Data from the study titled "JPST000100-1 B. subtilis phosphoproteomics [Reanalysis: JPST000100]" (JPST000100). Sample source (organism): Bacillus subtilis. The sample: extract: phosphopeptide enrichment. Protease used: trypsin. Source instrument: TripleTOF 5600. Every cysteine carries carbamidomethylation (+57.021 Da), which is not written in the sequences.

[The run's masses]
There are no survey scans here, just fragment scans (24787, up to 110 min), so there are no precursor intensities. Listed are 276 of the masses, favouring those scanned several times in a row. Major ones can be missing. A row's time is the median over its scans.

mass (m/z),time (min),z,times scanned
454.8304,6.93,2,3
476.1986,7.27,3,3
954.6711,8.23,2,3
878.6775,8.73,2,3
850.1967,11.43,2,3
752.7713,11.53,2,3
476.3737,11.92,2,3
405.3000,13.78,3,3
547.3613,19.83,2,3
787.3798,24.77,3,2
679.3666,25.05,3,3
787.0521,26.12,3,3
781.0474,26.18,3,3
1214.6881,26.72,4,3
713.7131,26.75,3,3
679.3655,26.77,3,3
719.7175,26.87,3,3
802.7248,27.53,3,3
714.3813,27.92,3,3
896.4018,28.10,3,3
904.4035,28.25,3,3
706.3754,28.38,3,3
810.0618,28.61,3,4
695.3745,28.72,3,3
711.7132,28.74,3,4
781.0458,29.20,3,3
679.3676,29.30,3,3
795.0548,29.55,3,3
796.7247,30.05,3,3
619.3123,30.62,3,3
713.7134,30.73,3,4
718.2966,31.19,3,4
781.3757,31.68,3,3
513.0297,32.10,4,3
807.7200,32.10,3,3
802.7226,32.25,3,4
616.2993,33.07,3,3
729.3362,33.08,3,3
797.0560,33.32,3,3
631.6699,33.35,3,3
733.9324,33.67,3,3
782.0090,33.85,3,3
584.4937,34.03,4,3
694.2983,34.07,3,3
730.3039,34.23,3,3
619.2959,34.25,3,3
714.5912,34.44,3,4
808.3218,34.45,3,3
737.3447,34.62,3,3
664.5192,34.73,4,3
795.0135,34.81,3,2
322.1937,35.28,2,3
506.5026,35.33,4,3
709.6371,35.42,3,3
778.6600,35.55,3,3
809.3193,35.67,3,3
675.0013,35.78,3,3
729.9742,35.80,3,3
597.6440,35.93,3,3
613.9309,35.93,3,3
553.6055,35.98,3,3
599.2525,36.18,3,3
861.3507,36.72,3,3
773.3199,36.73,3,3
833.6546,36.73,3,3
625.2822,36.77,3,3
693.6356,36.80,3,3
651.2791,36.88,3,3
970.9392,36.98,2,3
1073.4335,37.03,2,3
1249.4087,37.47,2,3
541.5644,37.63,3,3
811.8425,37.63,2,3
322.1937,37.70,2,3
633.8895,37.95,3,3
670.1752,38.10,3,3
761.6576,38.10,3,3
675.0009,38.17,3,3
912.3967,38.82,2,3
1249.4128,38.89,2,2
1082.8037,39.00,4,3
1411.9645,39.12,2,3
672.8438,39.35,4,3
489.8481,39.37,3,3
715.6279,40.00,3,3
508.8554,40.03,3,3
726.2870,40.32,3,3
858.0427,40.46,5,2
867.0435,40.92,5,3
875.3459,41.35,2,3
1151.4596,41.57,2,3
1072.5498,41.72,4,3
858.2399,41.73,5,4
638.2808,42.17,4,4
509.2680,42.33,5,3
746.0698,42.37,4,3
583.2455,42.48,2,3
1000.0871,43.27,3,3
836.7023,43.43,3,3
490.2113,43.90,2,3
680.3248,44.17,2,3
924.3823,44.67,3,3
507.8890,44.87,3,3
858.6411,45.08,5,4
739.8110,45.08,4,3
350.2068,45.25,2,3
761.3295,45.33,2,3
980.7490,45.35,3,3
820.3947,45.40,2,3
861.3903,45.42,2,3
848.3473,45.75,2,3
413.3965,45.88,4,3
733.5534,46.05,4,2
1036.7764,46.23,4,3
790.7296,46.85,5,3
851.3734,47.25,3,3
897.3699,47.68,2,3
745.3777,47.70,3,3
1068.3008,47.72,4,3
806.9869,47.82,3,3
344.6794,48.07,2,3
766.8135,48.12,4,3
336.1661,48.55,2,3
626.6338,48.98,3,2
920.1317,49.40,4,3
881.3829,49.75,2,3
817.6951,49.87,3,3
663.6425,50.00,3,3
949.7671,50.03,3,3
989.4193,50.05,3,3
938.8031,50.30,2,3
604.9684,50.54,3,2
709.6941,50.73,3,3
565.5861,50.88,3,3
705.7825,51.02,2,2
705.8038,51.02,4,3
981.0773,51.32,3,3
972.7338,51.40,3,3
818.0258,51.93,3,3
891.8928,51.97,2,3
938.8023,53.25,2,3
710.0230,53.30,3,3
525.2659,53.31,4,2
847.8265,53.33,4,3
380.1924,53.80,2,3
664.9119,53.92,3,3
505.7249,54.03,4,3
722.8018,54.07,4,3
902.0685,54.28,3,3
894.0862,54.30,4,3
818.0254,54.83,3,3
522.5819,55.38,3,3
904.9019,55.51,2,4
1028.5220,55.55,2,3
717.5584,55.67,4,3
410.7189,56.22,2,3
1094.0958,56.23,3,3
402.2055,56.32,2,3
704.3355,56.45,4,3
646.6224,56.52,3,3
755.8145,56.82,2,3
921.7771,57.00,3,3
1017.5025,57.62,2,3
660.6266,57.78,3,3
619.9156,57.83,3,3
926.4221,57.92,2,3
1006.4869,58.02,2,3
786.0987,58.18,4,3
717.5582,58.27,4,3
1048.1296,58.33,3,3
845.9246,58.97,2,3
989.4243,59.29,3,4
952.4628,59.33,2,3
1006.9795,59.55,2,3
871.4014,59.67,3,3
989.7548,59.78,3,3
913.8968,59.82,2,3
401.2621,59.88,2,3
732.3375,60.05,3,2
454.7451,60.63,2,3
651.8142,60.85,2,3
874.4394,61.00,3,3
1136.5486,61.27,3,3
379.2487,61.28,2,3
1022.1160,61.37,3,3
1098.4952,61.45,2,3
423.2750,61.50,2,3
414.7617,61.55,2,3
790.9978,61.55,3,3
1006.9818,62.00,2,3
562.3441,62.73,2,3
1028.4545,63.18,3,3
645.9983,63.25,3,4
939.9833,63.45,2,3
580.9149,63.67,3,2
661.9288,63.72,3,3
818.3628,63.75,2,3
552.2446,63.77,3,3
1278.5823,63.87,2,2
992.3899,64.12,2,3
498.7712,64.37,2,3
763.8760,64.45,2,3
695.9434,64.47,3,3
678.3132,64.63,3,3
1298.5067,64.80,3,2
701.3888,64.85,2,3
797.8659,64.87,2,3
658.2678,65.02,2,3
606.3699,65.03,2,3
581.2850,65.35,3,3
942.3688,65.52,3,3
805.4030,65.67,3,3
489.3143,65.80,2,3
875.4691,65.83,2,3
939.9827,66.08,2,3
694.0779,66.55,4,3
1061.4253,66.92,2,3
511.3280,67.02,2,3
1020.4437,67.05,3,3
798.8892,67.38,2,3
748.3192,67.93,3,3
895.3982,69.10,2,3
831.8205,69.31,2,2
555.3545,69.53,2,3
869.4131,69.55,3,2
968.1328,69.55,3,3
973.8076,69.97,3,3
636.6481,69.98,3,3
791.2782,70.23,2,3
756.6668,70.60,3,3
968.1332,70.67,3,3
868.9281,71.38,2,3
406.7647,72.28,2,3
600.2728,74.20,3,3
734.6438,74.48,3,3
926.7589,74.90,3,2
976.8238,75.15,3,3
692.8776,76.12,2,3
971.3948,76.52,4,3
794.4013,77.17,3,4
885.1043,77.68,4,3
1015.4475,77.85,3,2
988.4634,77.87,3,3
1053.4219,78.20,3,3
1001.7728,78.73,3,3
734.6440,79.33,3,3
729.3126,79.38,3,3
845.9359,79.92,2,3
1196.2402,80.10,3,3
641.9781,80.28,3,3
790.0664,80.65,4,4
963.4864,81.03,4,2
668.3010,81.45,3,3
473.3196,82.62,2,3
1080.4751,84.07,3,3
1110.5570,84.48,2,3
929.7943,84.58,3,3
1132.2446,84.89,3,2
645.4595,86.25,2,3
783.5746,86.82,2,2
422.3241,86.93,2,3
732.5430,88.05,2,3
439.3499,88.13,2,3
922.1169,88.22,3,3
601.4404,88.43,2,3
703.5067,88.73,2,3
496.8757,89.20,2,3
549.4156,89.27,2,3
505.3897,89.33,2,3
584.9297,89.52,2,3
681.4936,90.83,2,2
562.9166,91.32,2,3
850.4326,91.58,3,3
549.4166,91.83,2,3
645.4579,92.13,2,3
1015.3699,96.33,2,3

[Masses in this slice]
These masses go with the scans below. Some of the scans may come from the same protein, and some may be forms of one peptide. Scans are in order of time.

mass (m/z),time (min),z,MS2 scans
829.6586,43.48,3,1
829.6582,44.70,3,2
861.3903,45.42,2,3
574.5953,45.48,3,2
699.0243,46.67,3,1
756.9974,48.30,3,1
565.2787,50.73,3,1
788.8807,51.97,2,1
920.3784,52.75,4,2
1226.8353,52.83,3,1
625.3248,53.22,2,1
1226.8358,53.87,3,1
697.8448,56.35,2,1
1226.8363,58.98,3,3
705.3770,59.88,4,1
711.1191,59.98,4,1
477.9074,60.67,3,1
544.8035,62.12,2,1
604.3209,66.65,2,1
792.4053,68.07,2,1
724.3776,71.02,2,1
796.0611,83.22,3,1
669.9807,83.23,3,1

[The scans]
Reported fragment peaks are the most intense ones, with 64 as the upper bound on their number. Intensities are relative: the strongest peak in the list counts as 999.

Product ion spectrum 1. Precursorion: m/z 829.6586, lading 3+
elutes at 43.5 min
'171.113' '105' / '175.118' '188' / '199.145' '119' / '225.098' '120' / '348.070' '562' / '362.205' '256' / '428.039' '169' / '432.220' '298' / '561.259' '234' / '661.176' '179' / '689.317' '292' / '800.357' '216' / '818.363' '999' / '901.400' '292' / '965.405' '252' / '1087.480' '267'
What each peak is:
* 175.118 = y1 +R
* 432.220 = y3 +QE
* 561.259 = y4 +E
* 689.317 = y5 +Q
* 818.363 = y6 +E
* 965.405 = y7 +M(ox)
* 171.113 = b2 +IG
* 800.357 = y6-H2O
* 901.400 = y7-CH4SO
* 1087.480 = y8-CH4SO
Candidate sequences:
1) IGETHEGAS(ph)QMDWM(ox)EQEQER 0.45
2) IGET(ph)HEGASQMDWM(ox)EQEQER 0.30
3) IGET(ph)HEGASQM(ox)DWMEQEQER 0.15
Positional isomers that this scan does not fully resolve.
Source protein: Elongation factor G (fusA, P80868)

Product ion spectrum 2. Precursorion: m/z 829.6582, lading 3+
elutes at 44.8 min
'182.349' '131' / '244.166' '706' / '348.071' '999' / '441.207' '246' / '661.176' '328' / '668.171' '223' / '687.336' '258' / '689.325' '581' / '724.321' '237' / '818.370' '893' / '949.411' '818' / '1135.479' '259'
What each peak is:
* 689.325 = y5
* 818.370 = y6 +E
* 949.411 = y7 +M
* 1135.479 = y8 +W
* 724.321 = b7
Candidate sequences:
1) IGETHEGAS(ph)QM(ox)DWMEQEQER 0.75
2) IGET(ph)HEGASQM(ox)DWMEQEQER 0.15
Positional isomers that this scan does not fully resolve.
Source protein: Elongation factor G (fusA, P80868)

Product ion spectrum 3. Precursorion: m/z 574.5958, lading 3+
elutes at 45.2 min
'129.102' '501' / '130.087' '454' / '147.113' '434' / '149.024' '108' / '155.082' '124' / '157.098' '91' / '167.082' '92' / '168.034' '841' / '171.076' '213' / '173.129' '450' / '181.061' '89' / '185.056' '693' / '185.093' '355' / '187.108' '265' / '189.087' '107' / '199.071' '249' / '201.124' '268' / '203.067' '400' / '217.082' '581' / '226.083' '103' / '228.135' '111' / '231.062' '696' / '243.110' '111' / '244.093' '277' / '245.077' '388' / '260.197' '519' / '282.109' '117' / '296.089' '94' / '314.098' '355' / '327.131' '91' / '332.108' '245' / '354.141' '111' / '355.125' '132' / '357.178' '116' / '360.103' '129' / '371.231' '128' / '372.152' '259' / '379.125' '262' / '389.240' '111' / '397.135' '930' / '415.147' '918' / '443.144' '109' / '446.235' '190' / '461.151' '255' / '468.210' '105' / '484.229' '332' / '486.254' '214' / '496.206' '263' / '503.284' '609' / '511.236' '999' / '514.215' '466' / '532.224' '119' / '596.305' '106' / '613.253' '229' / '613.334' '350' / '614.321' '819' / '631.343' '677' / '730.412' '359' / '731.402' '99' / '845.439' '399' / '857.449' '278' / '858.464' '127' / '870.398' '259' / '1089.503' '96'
What each peak is:
* 147.113 = y1 +K
* 260.197 = y2 +L
* 389.240 = y3 +E
* 503.284 = y4 +N
* 631.343 = y5 +Q
* 730.412 = y6 +V
* 845.439 = y7 +D
* 1089.503 = y9 +DE
* 231.062 = b2 +DD
* 332.108 = b3 +T
* 532.224 = b5 +TV
* 129.102 = y1-H2O
* 130.087 = y1-NH3
* 371.231 = y3-H2O
* 486.254 = y4-NH3
* 613.334 = y5-H2O
* 614.321 = y5-NH3
* 314.098 = b3-H2O
* 415.147 = b4-H2O
* 514.215 = b5-H2O
* 203.067 = a2
* 173.129 = int. TV-CO
* 189.087 = int. DT-CO
* 199.071 = int. DT-H2O
* 201.124 = int. TV
* 217.082 = int. DT
* 226.083 = int. NE-H2O
* 228.135 = int. VQ
* 243.110 = int. QN
* 244.093 = int. NE
* 245.077 = int. DE
* 354.141 = int. QNE-H2O
* 357.178 = int. NEL
* 360.103 = int. DED
* 372.152 = int. QNE
* 461.151 = int. TDED
Candidate sequences:
1) DDTTVTDEDVQNELK 0.99
Source protein: Trigger factor (tig, P80698)

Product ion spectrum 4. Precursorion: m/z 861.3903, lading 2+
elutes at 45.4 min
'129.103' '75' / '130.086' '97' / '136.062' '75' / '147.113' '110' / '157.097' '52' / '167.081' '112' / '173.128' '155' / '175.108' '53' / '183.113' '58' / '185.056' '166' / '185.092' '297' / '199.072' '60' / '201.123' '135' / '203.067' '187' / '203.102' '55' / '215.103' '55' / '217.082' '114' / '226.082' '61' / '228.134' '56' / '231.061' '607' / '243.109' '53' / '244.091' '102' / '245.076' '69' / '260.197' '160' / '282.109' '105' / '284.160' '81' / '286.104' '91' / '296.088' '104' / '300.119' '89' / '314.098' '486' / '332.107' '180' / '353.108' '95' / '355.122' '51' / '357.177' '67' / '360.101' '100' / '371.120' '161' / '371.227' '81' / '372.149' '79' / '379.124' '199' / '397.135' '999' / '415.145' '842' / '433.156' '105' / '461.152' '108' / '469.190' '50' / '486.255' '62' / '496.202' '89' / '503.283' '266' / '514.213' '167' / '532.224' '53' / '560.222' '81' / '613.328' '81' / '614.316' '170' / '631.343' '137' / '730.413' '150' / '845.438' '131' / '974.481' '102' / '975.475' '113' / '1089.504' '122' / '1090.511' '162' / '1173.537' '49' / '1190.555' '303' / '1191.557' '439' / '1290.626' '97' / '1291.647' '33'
Same neutral mass as scan 3, in a different charge state and at about the same time. Recurring here: that scan's b5, y1, y2, y4, y5, y6, y7 and y9.
What each peak is:
* 147.113 = y1 +K
* 260.197 = y2 +L
* 503.283 = y4 +NE
* 631.343 = y5 +Q
* 730.413 = y6 +V
* 845.438 = y7 +D
* 974.481 = y8 +E
* 1089.504 = y9 +D
* 1190.555 = y10 +T
* 231.061 = b2 +DD
* 332.107 = b3 +T
* 433.156 = b4 +T
* 532.224 = b5 +V
* 129.103 = y1-H2O
* 130.086 = y1-NH3
* 371.227 = y3-H2O
* 486.255 = y4-NH3
* 613.328 = y5-H2O
* 614.316 = y5-NH3
* 1173.537 = y10-NH3
* 314.098 = b3-H2O
* 415.145 = b4-H2O
* 514.213 = b5-H2O
* 203.067 = a2
* 173.128 = int. TV-CO
* 175.108 = int. TT-CO
* 183.113 = int. TV-H2O
* 185.092 = int. TT-H2O
* 199.072 = int. DT-H2O
* 201.123 = int. TV
* 203.102 = int. TT
* 215.103 = int. DV
* 217.082 = int. DT
* 226.082 = int. NE-H2O
* 228.134 = int. VQ
* 243.109 = int. QN
* 244.091 = int. NE
* 245.076 = int. DE
* 357.177 = int. NEL
* 360.101 = int. DED
* 372.149 = int. QNE
* 461.152 = int. TDED
* 1090.511 = y9 isotope
* 1191.557 = y10 isotope
Candidate sequences:
1) DDTTVTDEDVQNELK 0.99
Source protein: Trigger factor (tig, P80698)

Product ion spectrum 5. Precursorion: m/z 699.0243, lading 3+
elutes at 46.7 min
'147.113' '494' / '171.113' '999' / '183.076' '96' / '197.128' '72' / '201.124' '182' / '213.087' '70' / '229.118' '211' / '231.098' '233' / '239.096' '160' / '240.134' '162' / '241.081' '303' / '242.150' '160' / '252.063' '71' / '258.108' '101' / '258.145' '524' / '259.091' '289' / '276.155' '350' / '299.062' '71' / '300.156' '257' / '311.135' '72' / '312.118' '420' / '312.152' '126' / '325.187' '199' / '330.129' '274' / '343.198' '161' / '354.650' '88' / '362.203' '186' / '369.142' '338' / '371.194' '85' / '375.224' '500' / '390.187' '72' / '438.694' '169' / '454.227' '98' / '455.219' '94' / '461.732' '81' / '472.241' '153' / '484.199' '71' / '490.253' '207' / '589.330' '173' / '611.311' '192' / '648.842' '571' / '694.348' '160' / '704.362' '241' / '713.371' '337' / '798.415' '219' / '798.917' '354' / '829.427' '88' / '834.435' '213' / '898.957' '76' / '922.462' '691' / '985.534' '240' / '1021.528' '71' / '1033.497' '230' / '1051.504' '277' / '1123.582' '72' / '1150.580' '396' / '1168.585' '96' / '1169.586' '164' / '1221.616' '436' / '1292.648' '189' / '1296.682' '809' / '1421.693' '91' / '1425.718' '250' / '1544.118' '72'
What each peak is:
* 147.113 = y1 +K
* 276.155 = y2 +E
* 375.224 = y3 +V
* 490.253 = y4 +D
* 829.427 = y7 +PEI
* 985.534 = y8 +R
* 1296.682 = y11 +PVD
* 648.842 = y11^2
* 1425.718 = y12 +E
* 713.371 = y12^2
* 798.415 = y14^2 +GI
* 171.113 = b2 +AV
* 300.156 = b3 +E
* 258.145 = y2-H2O
* 472.241 = y4-H2O
* 704.362 = y12-H2O^2
* 197.128 = int. PV
* 201.124 = int. VE-CO
* 229.118 = int. VE
* 231.098 = int. EE-CO
* 241.081 = int. EE-H2O
* 242.150 = int. AGI
* 258.108 = int. EAG
* 259.091 = int. EE
* 312.118 = int. EEA-H2O
* 330.129 = int. EEA
* 371.194 = int. EAGI
* 694.348 = int. PVDRPE
* 798.917 = y14^2 isotope
Candidate sequences:
1) AVEEAGIEPVDRPEIDVEK 0.99
Source protein: Trigger factor (tig, P80698)

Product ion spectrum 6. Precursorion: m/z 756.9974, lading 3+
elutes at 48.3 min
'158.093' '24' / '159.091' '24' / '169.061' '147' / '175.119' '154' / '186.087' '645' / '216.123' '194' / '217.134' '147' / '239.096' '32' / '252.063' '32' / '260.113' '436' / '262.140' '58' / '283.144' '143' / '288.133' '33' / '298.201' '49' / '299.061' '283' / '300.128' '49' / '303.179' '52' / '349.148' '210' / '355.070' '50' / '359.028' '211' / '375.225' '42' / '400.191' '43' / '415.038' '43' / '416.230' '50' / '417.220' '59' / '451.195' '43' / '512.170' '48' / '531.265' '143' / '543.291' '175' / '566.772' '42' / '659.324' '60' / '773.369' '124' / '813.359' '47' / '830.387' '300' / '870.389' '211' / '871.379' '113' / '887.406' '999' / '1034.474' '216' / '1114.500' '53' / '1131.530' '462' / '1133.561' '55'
What each peak is:
* 175.119 = y1 +R
* 303.179 = y2 +Q
* 417.220 = y3 +N
* 531.265 = y4 +N
* 659.324 = y5 +Q
* 773.369 = y6 +N
* 830.387 = y7 +G
* 887.406 = y8 +G
* 1034.474 = y9 +F
* 1131.530 = y10 +P
* 186.087 = b2 +GQ
* 349.148 = b3 +Y
* 400.191 = y3-NH3
* 813.359 = y7-NH3
* 870.389 = y8-NH3
* 1114.500 = y10-NH3
* 169.061 = b2-NH3
* 158.093 = a2
* 300.128 = int. GQN
Candidate sequences:
1) GQYFGGGQNDNPFGGNQNNQR 0.99
Source protein: Single-stranded DNA-binding protein A (ssbA, P37455)

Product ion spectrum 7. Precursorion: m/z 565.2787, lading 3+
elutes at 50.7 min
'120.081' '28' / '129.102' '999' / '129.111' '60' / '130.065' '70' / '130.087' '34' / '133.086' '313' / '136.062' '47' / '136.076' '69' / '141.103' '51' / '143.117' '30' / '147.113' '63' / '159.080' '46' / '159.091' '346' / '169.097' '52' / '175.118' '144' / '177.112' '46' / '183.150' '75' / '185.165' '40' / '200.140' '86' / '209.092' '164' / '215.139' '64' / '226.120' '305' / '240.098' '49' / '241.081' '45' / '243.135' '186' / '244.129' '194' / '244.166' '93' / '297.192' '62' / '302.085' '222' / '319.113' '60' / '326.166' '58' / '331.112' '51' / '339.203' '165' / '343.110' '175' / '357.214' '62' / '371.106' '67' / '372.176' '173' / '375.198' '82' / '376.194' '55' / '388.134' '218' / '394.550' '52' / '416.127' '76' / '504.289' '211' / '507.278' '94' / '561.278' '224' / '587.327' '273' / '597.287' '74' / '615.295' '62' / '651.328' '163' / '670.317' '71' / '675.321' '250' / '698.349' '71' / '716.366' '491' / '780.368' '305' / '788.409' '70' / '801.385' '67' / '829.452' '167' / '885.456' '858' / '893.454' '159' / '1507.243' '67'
What each peak is:
* 147.113 = y1 +K
* 504.289 = y4 +SNR
* 651.328 = y5 +M(ox)
* 326.166 = y5^2
* 780.368 = y6 +E
* 893.454 = y7 +I
* 244.129 = b2 +DK
* 357.214 = b3 +L
* 615.295 = b5 +EE
* 801.385 = b6 +W
* 129.102 = y1-H2O
* 130.087 = y1-NH3
* 587.327 = y5-CH4SO
* 716.366 = y6-CH4SO
* 829.452 = y7-CH4SO
* 226.120 = b2-H2O
* 339.203 = b3-H2O
* 597.287 = b5-H2O
* 372.176 = int. LEE
* 159.091 = immonium W
Candidate sequences:
1) DKLEEWIEM(ox)SNRK 0.99
Source protein: General stress protein 13 (yugI, P80870)

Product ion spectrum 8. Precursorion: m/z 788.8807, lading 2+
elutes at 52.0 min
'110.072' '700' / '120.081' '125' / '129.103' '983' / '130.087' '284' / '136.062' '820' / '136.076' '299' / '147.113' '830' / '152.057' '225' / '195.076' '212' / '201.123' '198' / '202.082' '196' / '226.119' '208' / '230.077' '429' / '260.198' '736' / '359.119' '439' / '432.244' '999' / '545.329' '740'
What each peak is:
* 147.113 = y1 +K
* 260.198 = y2 +L
* 432.244 = y4 +GD
* 545.329 = y5 +I
* 230.077 = b2 +ND
* 359.119 = b3 +E
* 129.103 = y1-H2O
* 130.087 = y1-NH3
* 202.082 = a2
Candidate sequences:
1) NDEM(ox)EGQIVIGDLK 0.90
Source protein: Alkaline phosphatase synthesis transcriptional regulatory protein PhoP (phoP, P13792)

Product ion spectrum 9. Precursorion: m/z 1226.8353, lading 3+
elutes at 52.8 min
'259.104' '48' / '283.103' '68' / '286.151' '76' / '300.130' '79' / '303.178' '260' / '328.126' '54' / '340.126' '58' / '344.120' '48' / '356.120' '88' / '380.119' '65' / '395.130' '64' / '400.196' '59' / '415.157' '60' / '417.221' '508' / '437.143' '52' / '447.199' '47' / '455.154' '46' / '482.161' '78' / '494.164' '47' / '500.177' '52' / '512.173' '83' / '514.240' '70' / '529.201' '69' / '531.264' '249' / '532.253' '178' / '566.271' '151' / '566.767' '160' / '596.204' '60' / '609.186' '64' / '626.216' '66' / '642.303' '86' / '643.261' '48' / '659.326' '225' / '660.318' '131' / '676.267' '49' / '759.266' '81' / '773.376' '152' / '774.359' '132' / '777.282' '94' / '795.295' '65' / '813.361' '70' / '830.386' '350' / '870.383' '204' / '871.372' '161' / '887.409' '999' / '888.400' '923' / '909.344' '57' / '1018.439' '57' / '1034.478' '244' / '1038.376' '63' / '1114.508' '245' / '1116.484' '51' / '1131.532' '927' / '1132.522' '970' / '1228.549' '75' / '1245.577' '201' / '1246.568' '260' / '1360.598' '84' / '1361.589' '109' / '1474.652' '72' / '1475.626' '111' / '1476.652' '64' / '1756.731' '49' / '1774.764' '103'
Against scan 6, the neutral mass is about 1409.51 Da heavier. Recurring here: scan 6's y3, y4, y5, y6, y7, y8, y9 and y10.
What each peak is:
* 303.178 = y2 +QR
* 417.221 = y3 +N
* 531.264 = y4 +N
* 659.326 = y5 +Q
* 773.376 = y6 +N
* 830.386 = y7 +G
* 887.409 = y8 +G
* 1034.478 = y9 +F
* 1131.532 = y10 +P
* 566.271 = y10^2
* 1245.577 = y11 +N
* 1360.598 = y12 +D
* 1474.652 = y13 +N
* 795.295 = b10
* 909.344 = b11 +N
* 1038.376 = b12 +E
* 286.151 = y2-NH3
* 400.196 = y3-NH3
* 514.240 = y4-NH3
* 642.303 = y5-NH3
* 813.361 = y7-NH3
* 870.383 = y8-NH3
* 1114.508 = y10-NH3
* 1228.549 = y11-NH3
* 1756.731 = y17-NH3
* 356.120 = b5-H2O
* 500.177 = b7-H2O
* 777.282 = b10-H2O
* 259.104 = int. GNS
* 300.130 = int. GQN
* 344.120 = int. NDN
* 415.157 = int. NEGN
* 566.767 = y10^2 isotope
Candidate sequences:
1) N(deam)GGGSGSGGYNEGNSGGGQYFGGGQNDNPFGGNQNNQR 0.80
Source protein: Single-stranded DNA-binding protein A (ssbA, P37455), if the peptide is right

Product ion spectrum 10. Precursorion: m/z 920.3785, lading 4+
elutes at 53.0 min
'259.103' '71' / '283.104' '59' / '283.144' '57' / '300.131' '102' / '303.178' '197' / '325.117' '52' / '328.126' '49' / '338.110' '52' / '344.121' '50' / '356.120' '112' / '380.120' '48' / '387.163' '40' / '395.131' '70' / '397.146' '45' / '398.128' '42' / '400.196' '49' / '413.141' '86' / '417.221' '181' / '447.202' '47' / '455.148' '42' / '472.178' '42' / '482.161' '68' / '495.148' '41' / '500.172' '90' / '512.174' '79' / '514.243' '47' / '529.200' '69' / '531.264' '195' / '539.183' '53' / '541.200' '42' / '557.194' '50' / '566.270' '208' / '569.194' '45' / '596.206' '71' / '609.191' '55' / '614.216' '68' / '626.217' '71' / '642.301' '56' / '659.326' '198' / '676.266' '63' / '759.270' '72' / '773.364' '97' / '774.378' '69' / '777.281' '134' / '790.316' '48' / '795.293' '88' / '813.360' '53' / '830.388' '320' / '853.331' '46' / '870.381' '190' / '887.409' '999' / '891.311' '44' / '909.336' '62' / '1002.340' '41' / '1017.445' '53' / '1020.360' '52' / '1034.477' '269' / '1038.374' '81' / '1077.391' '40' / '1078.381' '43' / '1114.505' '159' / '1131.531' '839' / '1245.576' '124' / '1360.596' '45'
Compared with scan 6, this peptide measures about 1409.51 Da heavier. The peaks in common include scan 6's y3, y4, y5, y6, y7, y8, y9 and y10.
What each peak is:
* 303.178 = y2 +QR
* 417.221 = y3 +N
* 531.264 = y4 +N
* 659.326 = y5 +Q
* 773.364 = y6 +N
* 830.388 = y7 +G
* 887.409 = y8 +G
* 1034.477 = y9 +F
* 1131.531 = y10 +P
* 566.270 = y10^2
* 1245.576 = y11 +N
* 1360.596 = y12 +D
* 795.293 = b10
* 909.336 = b11 +N
* 1038.374 = b12 +E
* 400.196 = y3-NH3
* 514.243 = y4-NH3
* 642.301 = y5-NH3
* 813.360 = y7-NH3
* 870.381 = y8-NH3
* 1017.445 = y9-NH3
* 1114.505 = y10-NH3
* 356.120 = b5-H2O
* 413.141 = b6-H2O
* 500.172 = b7-H2O
* 557.194 = b8-H2O
* 614.216 = b9-H2O
* 777.281 = b10-H2O
* 1020.360 = b12-H2O
* 1077.391 = b13-H2O
* 1078.381 = b13-NH3
* 259.103 = int. GNS
* 300.131 = int. GQN
* 344.121 = int. NDN
* 472.178 = int. QNDN
Candidate sequences:
1) N(deam)GGGSGSGGYNEGNSGGGQYFGGGQNDNPFGGNQNNQR 0.85
Source protein: Single-stranded DNA-binding protein A (ssbA, P37455)

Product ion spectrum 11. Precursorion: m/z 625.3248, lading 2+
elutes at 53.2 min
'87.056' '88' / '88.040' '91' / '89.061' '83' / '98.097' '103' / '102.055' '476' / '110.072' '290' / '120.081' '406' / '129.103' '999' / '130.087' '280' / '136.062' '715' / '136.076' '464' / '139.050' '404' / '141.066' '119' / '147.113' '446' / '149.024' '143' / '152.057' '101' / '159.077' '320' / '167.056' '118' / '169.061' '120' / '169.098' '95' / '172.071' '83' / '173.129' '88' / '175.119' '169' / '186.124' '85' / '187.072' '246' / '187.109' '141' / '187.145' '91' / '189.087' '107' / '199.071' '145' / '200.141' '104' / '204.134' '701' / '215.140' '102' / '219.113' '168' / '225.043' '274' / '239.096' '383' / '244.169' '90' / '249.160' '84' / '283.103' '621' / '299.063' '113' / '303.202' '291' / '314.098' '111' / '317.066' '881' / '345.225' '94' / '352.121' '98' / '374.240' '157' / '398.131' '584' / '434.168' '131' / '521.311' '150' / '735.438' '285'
What each peak is:
* 147.113 = y1 +K
* 204.134 = y2 +G
* 303.202 = y3 +V
* 374.240 = y4 +A
* 521.311 = y5 +F
* 735.438 = y7 +TL
* 187.072 = b2 +EG
* 129.103 = y1-H2O
* 130.087 = y1-NH3
* 186.124 = y2-H2O
* 187.109 = y2-NH3
* 169.061 = b2-H2O
* 283.103 = b3-H2O
* 398.131 = b4-H2O
* 102.055 = a1
* 159.077 = a2
* 172.071 = int. GN
* 187.145 = int. TL-CO
* 215.140 = int. TL
* 219.113 = int. FA
* 87.056 = immonium N
* 88.040 = immonium D
* 120.081 = immonium F
Candidate sequences:
1) EGNDVTLFAVGK 0.99
Source protein: Acetoin:2,6-dichlorophenolindophenol oxidoreductase subunit beta (acoB, O34591)

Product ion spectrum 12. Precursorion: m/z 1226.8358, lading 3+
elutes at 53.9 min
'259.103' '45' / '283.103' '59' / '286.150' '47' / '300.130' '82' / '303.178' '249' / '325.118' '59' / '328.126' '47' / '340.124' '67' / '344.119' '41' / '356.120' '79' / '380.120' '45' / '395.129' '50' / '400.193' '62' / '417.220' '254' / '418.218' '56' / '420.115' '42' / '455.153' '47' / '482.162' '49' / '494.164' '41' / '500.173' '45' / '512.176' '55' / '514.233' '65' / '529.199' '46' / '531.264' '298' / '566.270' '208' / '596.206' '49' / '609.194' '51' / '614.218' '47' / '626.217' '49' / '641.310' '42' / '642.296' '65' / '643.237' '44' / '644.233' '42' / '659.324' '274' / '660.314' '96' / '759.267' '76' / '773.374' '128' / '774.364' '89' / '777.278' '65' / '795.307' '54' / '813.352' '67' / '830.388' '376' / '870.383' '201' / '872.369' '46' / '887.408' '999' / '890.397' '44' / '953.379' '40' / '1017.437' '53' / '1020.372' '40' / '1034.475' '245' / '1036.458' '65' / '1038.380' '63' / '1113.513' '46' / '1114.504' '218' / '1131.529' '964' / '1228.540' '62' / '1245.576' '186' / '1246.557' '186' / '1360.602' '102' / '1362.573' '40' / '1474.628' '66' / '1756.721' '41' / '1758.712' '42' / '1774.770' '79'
Same neutral mass as scan 10, in a different charge state. Shared peaks include that scan's y6, y7, y8, y9, y10, y10^2, y11 and y12.
What each peak is:
* 303.178 = y2 +QR
* 417.220 = y3 +N
* 531.264 = y4 +N
* 659.324 = y5 +Q
* 773.374 = y6 +N
* 830.388 = y7 +G
* 887.408 = y8 +G
* 1034.475 = y9 +F
* 1131.529 = y10 +P
* 566.270 = y10^2
* 1245.576 = y11 +N
* 1360.602 = y12 +D
* 1474.628 = y13 +N
* 1038.380 = b12
* 286.150 = y2-NH3
* 400.193 = y3-NH3
* 514.233 = y4-NH3
* 642.296 = y5-NH3
* 813.352 = y7-NH3
* 870.383 = y8-NH3
* 1114.504 = y10-NH3
* 1228.540 = y11-NH3
* 356.120 = b5-H2O
* 500.173 = b7-H2O
* 614.218 = b9-H2O
* 777.278 = b10-H2O
* 1020.372 = b12-H2O
* 259.103 = int. GNS
* 300.130 = int. GQN
* 344.119 = int. NDN
Candidate sequences:
1) N(deam)GGGSGSGGYNEGNSGGGQYFGGGQNDNPFGGNQNNQR 0.75
2) NGGGSGSGGYN(deam)EGNSGGGQYFGGGQNDNPFGGNQNNQR 0.05
Positional isomers that this scan does not fully resolve.
Source protein: Single-stranded DNA-binding protein A (ssbA, P37455)

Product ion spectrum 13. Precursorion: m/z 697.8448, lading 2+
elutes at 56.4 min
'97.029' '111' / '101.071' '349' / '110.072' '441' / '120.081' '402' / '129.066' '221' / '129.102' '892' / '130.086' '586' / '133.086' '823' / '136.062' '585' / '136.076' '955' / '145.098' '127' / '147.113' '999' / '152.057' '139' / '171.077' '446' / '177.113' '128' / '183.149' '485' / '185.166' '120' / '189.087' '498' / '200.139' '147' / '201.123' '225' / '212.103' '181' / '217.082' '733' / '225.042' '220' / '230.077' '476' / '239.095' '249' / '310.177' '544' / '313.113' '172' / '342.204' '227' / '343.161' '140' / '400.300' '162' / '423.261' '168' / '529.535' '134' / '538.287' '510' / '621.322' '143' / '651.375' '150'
What each peak is:
* 147.113 = y1 +K
* 310.177 = y2 +Y
* 423.261 = y3 +L
* 538.287 = y4 +D
* 651.375 = y5 +I
* 217.082 = b2 +TD
* 129.102 = y1-H2O
* 130.086 = y1-NH3
* 313.113 = b3-H2O
* 189.087 = a2
* 230.077 = int. DN
* 342.204 = int. LID
* 343.161 = int. DNL
* 136.076 = immonium Y
Candidate sequences:
1) TDNADNLIDLYK 0.99
Source protein: Glutamyl-tRNA(Gln) amidotransferase subunit A (gatA, O06491)

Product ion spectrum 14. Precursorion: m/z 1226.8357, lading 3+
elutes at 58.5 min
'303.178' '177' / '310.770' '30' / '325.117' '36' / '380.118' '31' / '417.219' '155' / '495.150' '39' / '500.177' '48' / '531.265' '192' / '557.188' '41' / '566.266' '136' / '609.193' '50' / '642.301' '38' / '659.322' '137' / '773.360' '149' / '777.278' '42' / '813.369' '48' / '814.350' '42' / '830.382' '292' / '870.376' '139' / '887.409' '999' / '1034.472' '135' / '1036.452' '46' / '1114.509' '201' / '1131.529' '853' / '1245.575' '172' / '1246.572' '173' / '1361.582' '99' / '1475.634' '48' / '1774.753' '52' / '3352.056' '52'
The same neutral mass as scan 10, in a different charge state, but 5 min later. A modification may sit on another residue here, which would move the fragments between the two sites. The peaks in common include that scan's y4, y5, y6, y7, y8, y9, y10 and y10^2.
What each peak is:
* 303.178 = y2 +QR
* 417.219 = y3 +N
* 531.265 = y4 +N
* 659.322 = y5 +Q
* 773.360 = y6 +N
* 830.382 = y7 +G
* 887.409 = y8 +G
* 1034.472 = y9 +F
* 1131.529 = y10 +P
* 566.266 = y10^2
* 1246.572 = y11 +N(deam)
* 1361.582 = y12 +D
* 1475.634 = y13 +N
* 1774.753 = y17
* 642.301 = y5-NH3
* 813.369 = y7-NH3
* 870.376 = y8-NH3
* 1114.509 = y10-NH3
* 500.177 = b7-NH3
* 557.188 = b8-NH3
* 777.278 = b10-NH3
Candidate sequences:
1) NGGGSGSGGYNEGNSGGGQYFGGGQNDN(deam)PFGGNQNNQR 0.80
Source protein: Single-stranded DNA-binding protein A (ssbA, P37455), if the peptide is right

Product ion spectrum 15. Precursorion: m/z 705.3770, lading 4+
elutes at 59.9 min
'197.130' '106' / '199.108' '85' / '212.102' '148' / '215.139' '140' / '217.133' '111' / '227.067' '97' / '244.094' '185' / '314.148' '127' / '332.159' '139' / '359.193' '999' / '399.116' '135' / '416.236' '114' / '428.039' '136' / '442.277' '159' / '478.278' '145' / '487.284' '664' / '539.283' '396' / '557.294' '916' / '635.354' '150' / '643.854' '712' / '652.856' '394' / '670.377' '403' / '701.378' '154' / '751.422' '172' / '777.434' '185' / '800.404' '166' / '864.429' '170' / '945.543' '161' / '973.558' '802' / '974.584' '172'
What each peak is:
* 359.193 = y3 +PDK
* 557.294 = y5 +PT
* 670.377 = y6 +L
* 442.277 = b4
* 777.434 = b7 +PHT
* 973.558 = b9 +PV
* 487.284 = b9^2
* 652.856 = b12^2 +PFS
* 539.283 = y5-H2O
* 478.278 = b9-H2O^2
* 643.854 = b12-H2O^2
* 197.130 = int. PV
* 199.108 = int. TP
* 215.139 = int. IT
* 244.094 = int. DQ
* 314.148 = int. PFS-H2O
* 332.159 = int. PFS
Candidate sequences:
1) RITAPHTPVPFSPVLEDQYLPTPDK 0.90
Source protein: Acetoin:2,6-dichlorophenolindophenol oxidoreductase subunit beta (acoB, O34591)

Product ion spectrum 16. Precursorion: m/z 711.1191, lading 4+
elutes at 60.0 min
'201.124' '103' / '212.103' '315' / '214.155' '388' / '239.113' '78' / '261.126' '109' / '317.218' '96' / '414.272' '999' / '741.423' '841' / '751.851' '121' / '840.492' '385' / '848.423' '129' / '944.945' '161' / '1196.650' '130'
What each peak is:
* 317.218 = y3 +GIK
* 414.272 = y4 +P
* 741.423 = y7 +AQQ
* 840.492 = y8 +V
* 751.851 = b15^2
* 944.945 = b19^2
* 201.124 = int. SL
* 239.113 = int. HT
Candidate sequences:
1) SPFGGGVHTPELHADSLEGLVAQQPGIK 0.60
Source protein: Pyruvate dehydrogenase E1 component subunit beta (pdhB, P21882), if the peptide is right

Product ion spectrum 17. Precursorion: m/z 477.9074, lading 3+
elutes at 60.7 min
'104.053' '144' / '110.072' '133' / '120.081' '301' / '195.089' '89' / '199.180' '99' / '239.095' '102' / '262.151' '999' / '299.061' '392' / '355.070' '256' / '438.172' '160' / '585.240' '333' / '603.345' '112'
What each peak is:
* 262.151 = y2 +SR
* 603.345 = y5 +LLD
* 195.089 = b2 +HG
* 438.172 = b4 +EN
* 585.240 = b5 +F
* 104.053 = immonium M
* 110.072 = immonium H
* 120.081 = immonium F
Candidate sequences:
1) HGENFMILLDSR 0.90
Source protein: Small ribosomal subunit protein uS4 (rpsD, P21466)

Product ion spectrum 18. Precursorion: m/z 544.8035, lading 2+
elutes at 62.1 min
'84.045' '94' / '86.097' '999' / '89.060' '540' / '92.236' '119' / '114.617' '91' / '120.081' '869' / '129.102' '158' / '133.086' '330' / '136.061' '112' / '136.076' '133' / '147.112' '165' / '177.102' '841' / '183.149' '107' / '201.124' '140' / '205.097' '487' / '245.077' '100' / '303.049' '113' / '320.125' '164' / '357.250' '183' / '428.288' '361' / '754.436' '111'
What each peak is:
* 147.112 = y1 +K
* 357.250 = y3 +PI
* 428.288 = y4 +A
* 205.097 = b2 +GF
* 320.125 = b3 +D
* 129.102 = y1-H2O
* 177.102 = a2
* 86.097 = immonium L/I
* 120.081 = immonium F
Candidate sequences:
1) GFDLLDAPIK 0.99
Source protein: Acetoin:2,6-dichlorophenolindophenol oxidoreductase subunit beta (acoB, O34591)

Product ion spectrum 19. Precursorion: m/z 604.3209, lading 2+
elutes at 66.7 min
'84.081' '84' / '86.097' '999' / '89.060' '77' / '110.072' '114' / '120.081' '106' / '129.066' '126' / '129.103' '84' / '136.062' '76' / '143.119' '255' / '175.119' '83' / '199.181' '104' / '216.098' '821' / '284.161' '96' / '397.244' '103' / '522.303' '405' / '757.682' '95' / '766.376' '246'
What each peak is:
* 175.119 = y1 +R
* 522.303 = y4 +LSF
* 766.376 = y6 +ED
* 216.098 = b2 +TN
* 86.097 = immonium L/I
* 120.081 = immonium F
Candidate sequences:
1) TNLLEDLSFR 0.90
Source protein: Tyrosine--tRNA ligase 1 (tyrS1, P22326)

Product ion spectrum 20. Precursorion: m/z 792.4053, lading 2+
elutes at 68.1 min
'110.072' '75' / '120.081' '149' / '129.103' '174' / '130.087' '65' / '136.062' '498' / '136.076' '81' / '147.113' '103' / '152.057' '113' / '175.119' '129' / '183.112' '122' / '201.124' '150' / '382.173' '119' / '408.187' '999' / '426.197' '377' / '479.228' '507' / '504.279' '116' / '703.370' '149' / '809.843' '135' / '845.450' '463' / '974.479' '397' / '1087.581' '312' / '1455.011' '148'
What each peak is:
* 175.119 = y1 +R
* 504.279 = y4 +LSE
* 703.370 = y6 +AQ
* 845.450 = y8 +AA
* 974.479 = y9 +E
* 1087.581 = y10 +L
* 426.197 = b4
* 408.187 = b4-H2O
* 479.228 = b5-H2O
* 183.112 = a2
* 201.124 = int. LS
Candidate sequences:
1) (pyro)-QVNTALEAAAQLSER 0.99
Source protein: Acetoin:2,6-dichlorophenolindophenol oxidoreductase subunit beta (acoB, O34591)

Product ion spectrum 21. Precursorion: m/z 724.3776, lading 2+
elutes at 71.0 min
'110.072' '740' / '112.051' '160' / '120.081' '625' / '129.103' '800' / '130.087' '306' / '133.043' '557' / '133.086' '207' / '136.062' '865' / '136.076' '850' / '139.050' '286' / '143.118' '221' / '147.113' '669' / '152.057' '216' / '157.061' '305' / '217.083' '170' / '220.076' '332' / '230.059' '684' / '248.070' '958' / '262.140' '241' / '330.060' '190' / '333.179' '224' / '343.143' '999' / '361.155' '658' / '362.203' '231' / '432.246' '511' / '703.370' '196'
What each peak is:
* 147.113 = y1 +K
* 262.140 = y2 +D
* 333.179 = y3 +A
* 432.246 = y4 +V
* 248.070 = b2 +CS
* 361.155 = b3 +I
* 129.103 = y1-H2O
* 130.087 = y1-NH3
* 230.059 = b2-H2O
* 343.143 = b3-H2O
* 133.043 = a1
* 220.076 = a2
* 217.083 = int. TD
Candidate sequences:
1) CSIATDIAALVADK 0.45
2) CSIATDIAAIVADK 0.45
I/L variants: identical fragment masses.
Source protein: Acetoin:2,6-dichlorophenolindophenol oxidoreductase subunit beta (acoB, O34591)

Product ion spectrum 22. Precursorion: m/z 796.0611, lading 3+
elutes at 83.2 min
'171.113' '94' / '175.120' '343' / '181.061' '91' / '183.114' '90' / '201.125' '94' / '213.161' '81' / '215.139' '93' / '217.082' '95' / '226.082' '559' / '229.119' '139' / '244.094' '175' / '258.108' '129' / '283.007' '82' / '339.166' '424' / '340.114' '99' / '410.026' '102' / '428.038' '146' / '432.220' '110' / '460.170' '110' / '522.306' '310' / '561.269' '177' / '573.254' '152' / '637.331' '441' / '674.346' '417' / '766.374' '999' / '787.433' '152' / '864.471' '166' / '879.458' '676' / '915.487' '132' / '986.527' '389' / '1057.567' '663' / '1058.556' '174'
What each peak is:
* 175.120 = y1 +R
* 432.220 = y3 +QE
* 561.269 = y4 +E
* 674.346 = y5 +I
* 787.433 = y6 +L
* 915.487 = y7 +Q
* 986.527 = y8 +A
* 1057.567 = y9 +A
* 217.082 = b2 +SE
* 460.170 = b4 +QD
* 573.254 = b5 +I
Candidate sequences:
1) SEQDIVEDLNSVAAQLIEQER 0.99
Source protein: Protein-arginine kinase (mcsB, P37570)

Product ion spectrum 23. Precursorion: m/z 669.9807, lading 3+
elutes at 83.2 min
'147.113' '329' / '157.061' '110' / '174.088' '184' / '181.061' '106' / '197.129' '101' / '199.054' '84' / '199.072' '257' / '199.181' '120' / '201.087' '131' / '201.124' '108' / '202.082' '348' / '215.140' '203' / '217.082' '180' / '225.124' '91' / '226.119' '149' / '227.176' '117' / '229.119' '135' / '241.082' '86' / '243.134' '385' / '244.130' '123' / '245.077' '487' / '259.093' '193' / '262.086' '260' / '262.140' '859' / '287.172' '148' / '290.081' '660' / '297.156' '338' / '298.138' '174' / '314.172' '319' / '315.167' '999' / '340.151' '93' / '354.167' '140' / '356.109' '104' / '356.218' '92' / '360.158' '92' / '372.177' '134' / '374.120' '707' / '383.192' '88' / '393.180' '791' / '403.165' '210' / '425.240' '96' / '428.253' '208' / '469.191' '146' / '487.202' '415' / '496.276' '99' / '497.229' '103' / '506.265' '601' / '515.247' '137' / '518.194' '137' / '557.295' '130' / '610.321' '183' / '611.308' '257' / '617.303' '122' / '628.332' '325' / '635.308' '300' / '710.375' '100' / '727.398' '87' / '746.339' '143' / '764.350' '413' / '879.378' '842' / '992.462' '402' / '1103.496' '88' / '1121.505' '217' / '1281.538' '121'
What each peak is:
* 147.113 = y1 +K
* 262.140 = y2 +D
* 393.180 = y3 +M
* 506.265 = y4 +L
* 635.308 = y5 +E
* 764.350 = y6 +E
* 879.378 = y7 +D
* 992.462 = y8 +L
* 1121.505 = y9 +E
* 1281.538 = y10 +C
* 202.082 = b2 +NS
* 315.167 = b3 +L
* 428.253 = b4 +I
* 557.295 = b5 +E
* 628.332 = b6 +A
* 727.398 = b7 +V
* 244.130 = y2-H2O
* 617.303 = y5-H2O
* 746.339 = y6-H2O
* 1103.496 = y9-H2O
* 297.156 = b3-H2O
* 298.138 = b3-NH3
* 610.321 = b6-H2O
* 611.308 = b6-NH3
* 710.375 = b7-NH3
* 174.088 = a2
* 287.172 = a3
* 199.181 = int. LI-CO
* 201.087 = int. EA
* 201.124 = int. SL
* 215.140 = int. IE-CO
* 217.082 = int. DE-CO
* 225.124 = int. IE-H2O
* 227.176 = int. LI
* 229.119 = int. LD
* 241.082 = int. EE-H2O
* 243.134 = int. IE
* 245.077 = int. DE
* 259.093 = int. EE
* 262.086 = int. CE-CO
* 290.081 = int. CE
* 314.172 = int. IEA
* 354.167 = int. EEL-H2O
* 356.109 = int. DEE-H2O
* 356.218 = int. LIE
* 360.158 = int. LMD
* 372.177 = int. EEL
* 374.120 = int. DEE
* 403.165 = int. CEL
* 487.202 = int. ELDE
* 518.194 = int. CELD
Candidate sequences:
1) NSLIEAVCELDEELMDK 0.99
Source protein: Elongation factor G (fusA, P80868)

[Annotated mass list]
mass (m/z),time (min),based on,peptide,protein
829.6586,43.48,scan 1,IGETHEGAS(ph)QMDWM(ox)EQEQER (site uncertain),fusA
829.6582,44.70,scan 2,IGETHEGAS(ph)QM(ox)DWMEQEQER (site uncertain),fusA
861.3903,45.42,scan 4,DDTTVTDEDVQNELK,tig
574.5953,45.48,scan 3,DDTTVTDEDVQNELK,tig
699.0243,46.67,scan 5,AVEEAGIEPVDRPEIDVEK,tig
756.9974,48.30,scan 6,GQYFGGGQNDNPFGGNQNNQR,ssbA
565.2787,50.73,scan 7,DKLEEWIEM(ox)SNRK,yugI
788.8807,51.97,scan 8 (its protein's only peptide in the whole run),NDEM(ox)EGQIVIGDLK,phoP (rests on one peptide)
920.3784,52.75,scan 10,N(deam)GGGSGSGGYNEGNSGGGQYFGGGQNDNPFGGNQNNQR,ssbA
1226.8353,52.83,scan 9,N(deam)GGGSGSGGYNEGNSGGGQYFGGGQNDNPFGGNQNNQR (uncertain),"ssbA, if the peptide is right"
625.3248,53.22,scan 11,EGNDVTLFAVGK,acoB
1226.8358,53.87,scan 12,N(deam)GGGSGSGGYNEGNSGGGQYFGGGQNDNPFGGNQNNQR (site uncertain),ssbA
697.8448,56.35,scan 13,TDNADNLIDLYK,gatA
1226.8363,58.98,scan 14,NGGGSGSGGYNEGNSGGGQYFGGGQNDN(deam)PFGGNQNNQR (uncertain),"ssbA, if the peptide is right"
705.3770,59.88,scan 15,RITAPHTPVPFSPVLEDQYLPTPDK,acoB
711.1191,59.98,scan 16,SPFGGGVHTPELHADSLEGLVAQQPGIK (uncertain),"pdhB, if the peptide is right"
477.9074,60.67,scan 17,HGENFMILLDSR,rpsD
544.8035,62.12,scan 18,GFDLLDAPIK,acoB
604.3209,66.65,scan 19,TNLLEDLSFR,tyrS1
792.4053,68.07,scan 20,(pyro)-QVNTALEAAAQLSER,acoB
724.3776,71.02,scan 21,CSIATDIAALVADK (I or L uncertain),acoB
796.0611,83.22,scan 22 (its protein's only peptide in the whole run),SEQDIVEDLNSVAAQLIEQER,mcsB (rests on one peptide)
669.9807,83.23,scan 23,NSLIEAVCELDEELMDK,fusA

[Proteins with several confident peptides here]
- Scans 1, 2 and 23: 2 peptides of Elongation factor G (fusA, P80868). These scans cover residues 40-59 and 212-228 of its 692 residues.
- Scans 3, 4 and 5: 2 peptides of Trigger factor (tig, P80698). These scans cover residues 79-97 and 129-143 of its 424 residues.
- Scans 6, 10 and 12: 2 peptides of Single-stranded DNA-binding protein A (ssbA, P37455). These scans cover residues 107-144 of its 172 residues. Scans 9 and 14 may belong here too.
- Scans 11, 15, 18, 20 and 21: 5 peptides of Acetoin:2,6-dichlorophenolindophenol oxidoreductase subunit beta (acoB, O34591). These scans cover residues 213-239 and 279-327 of its 342 residues.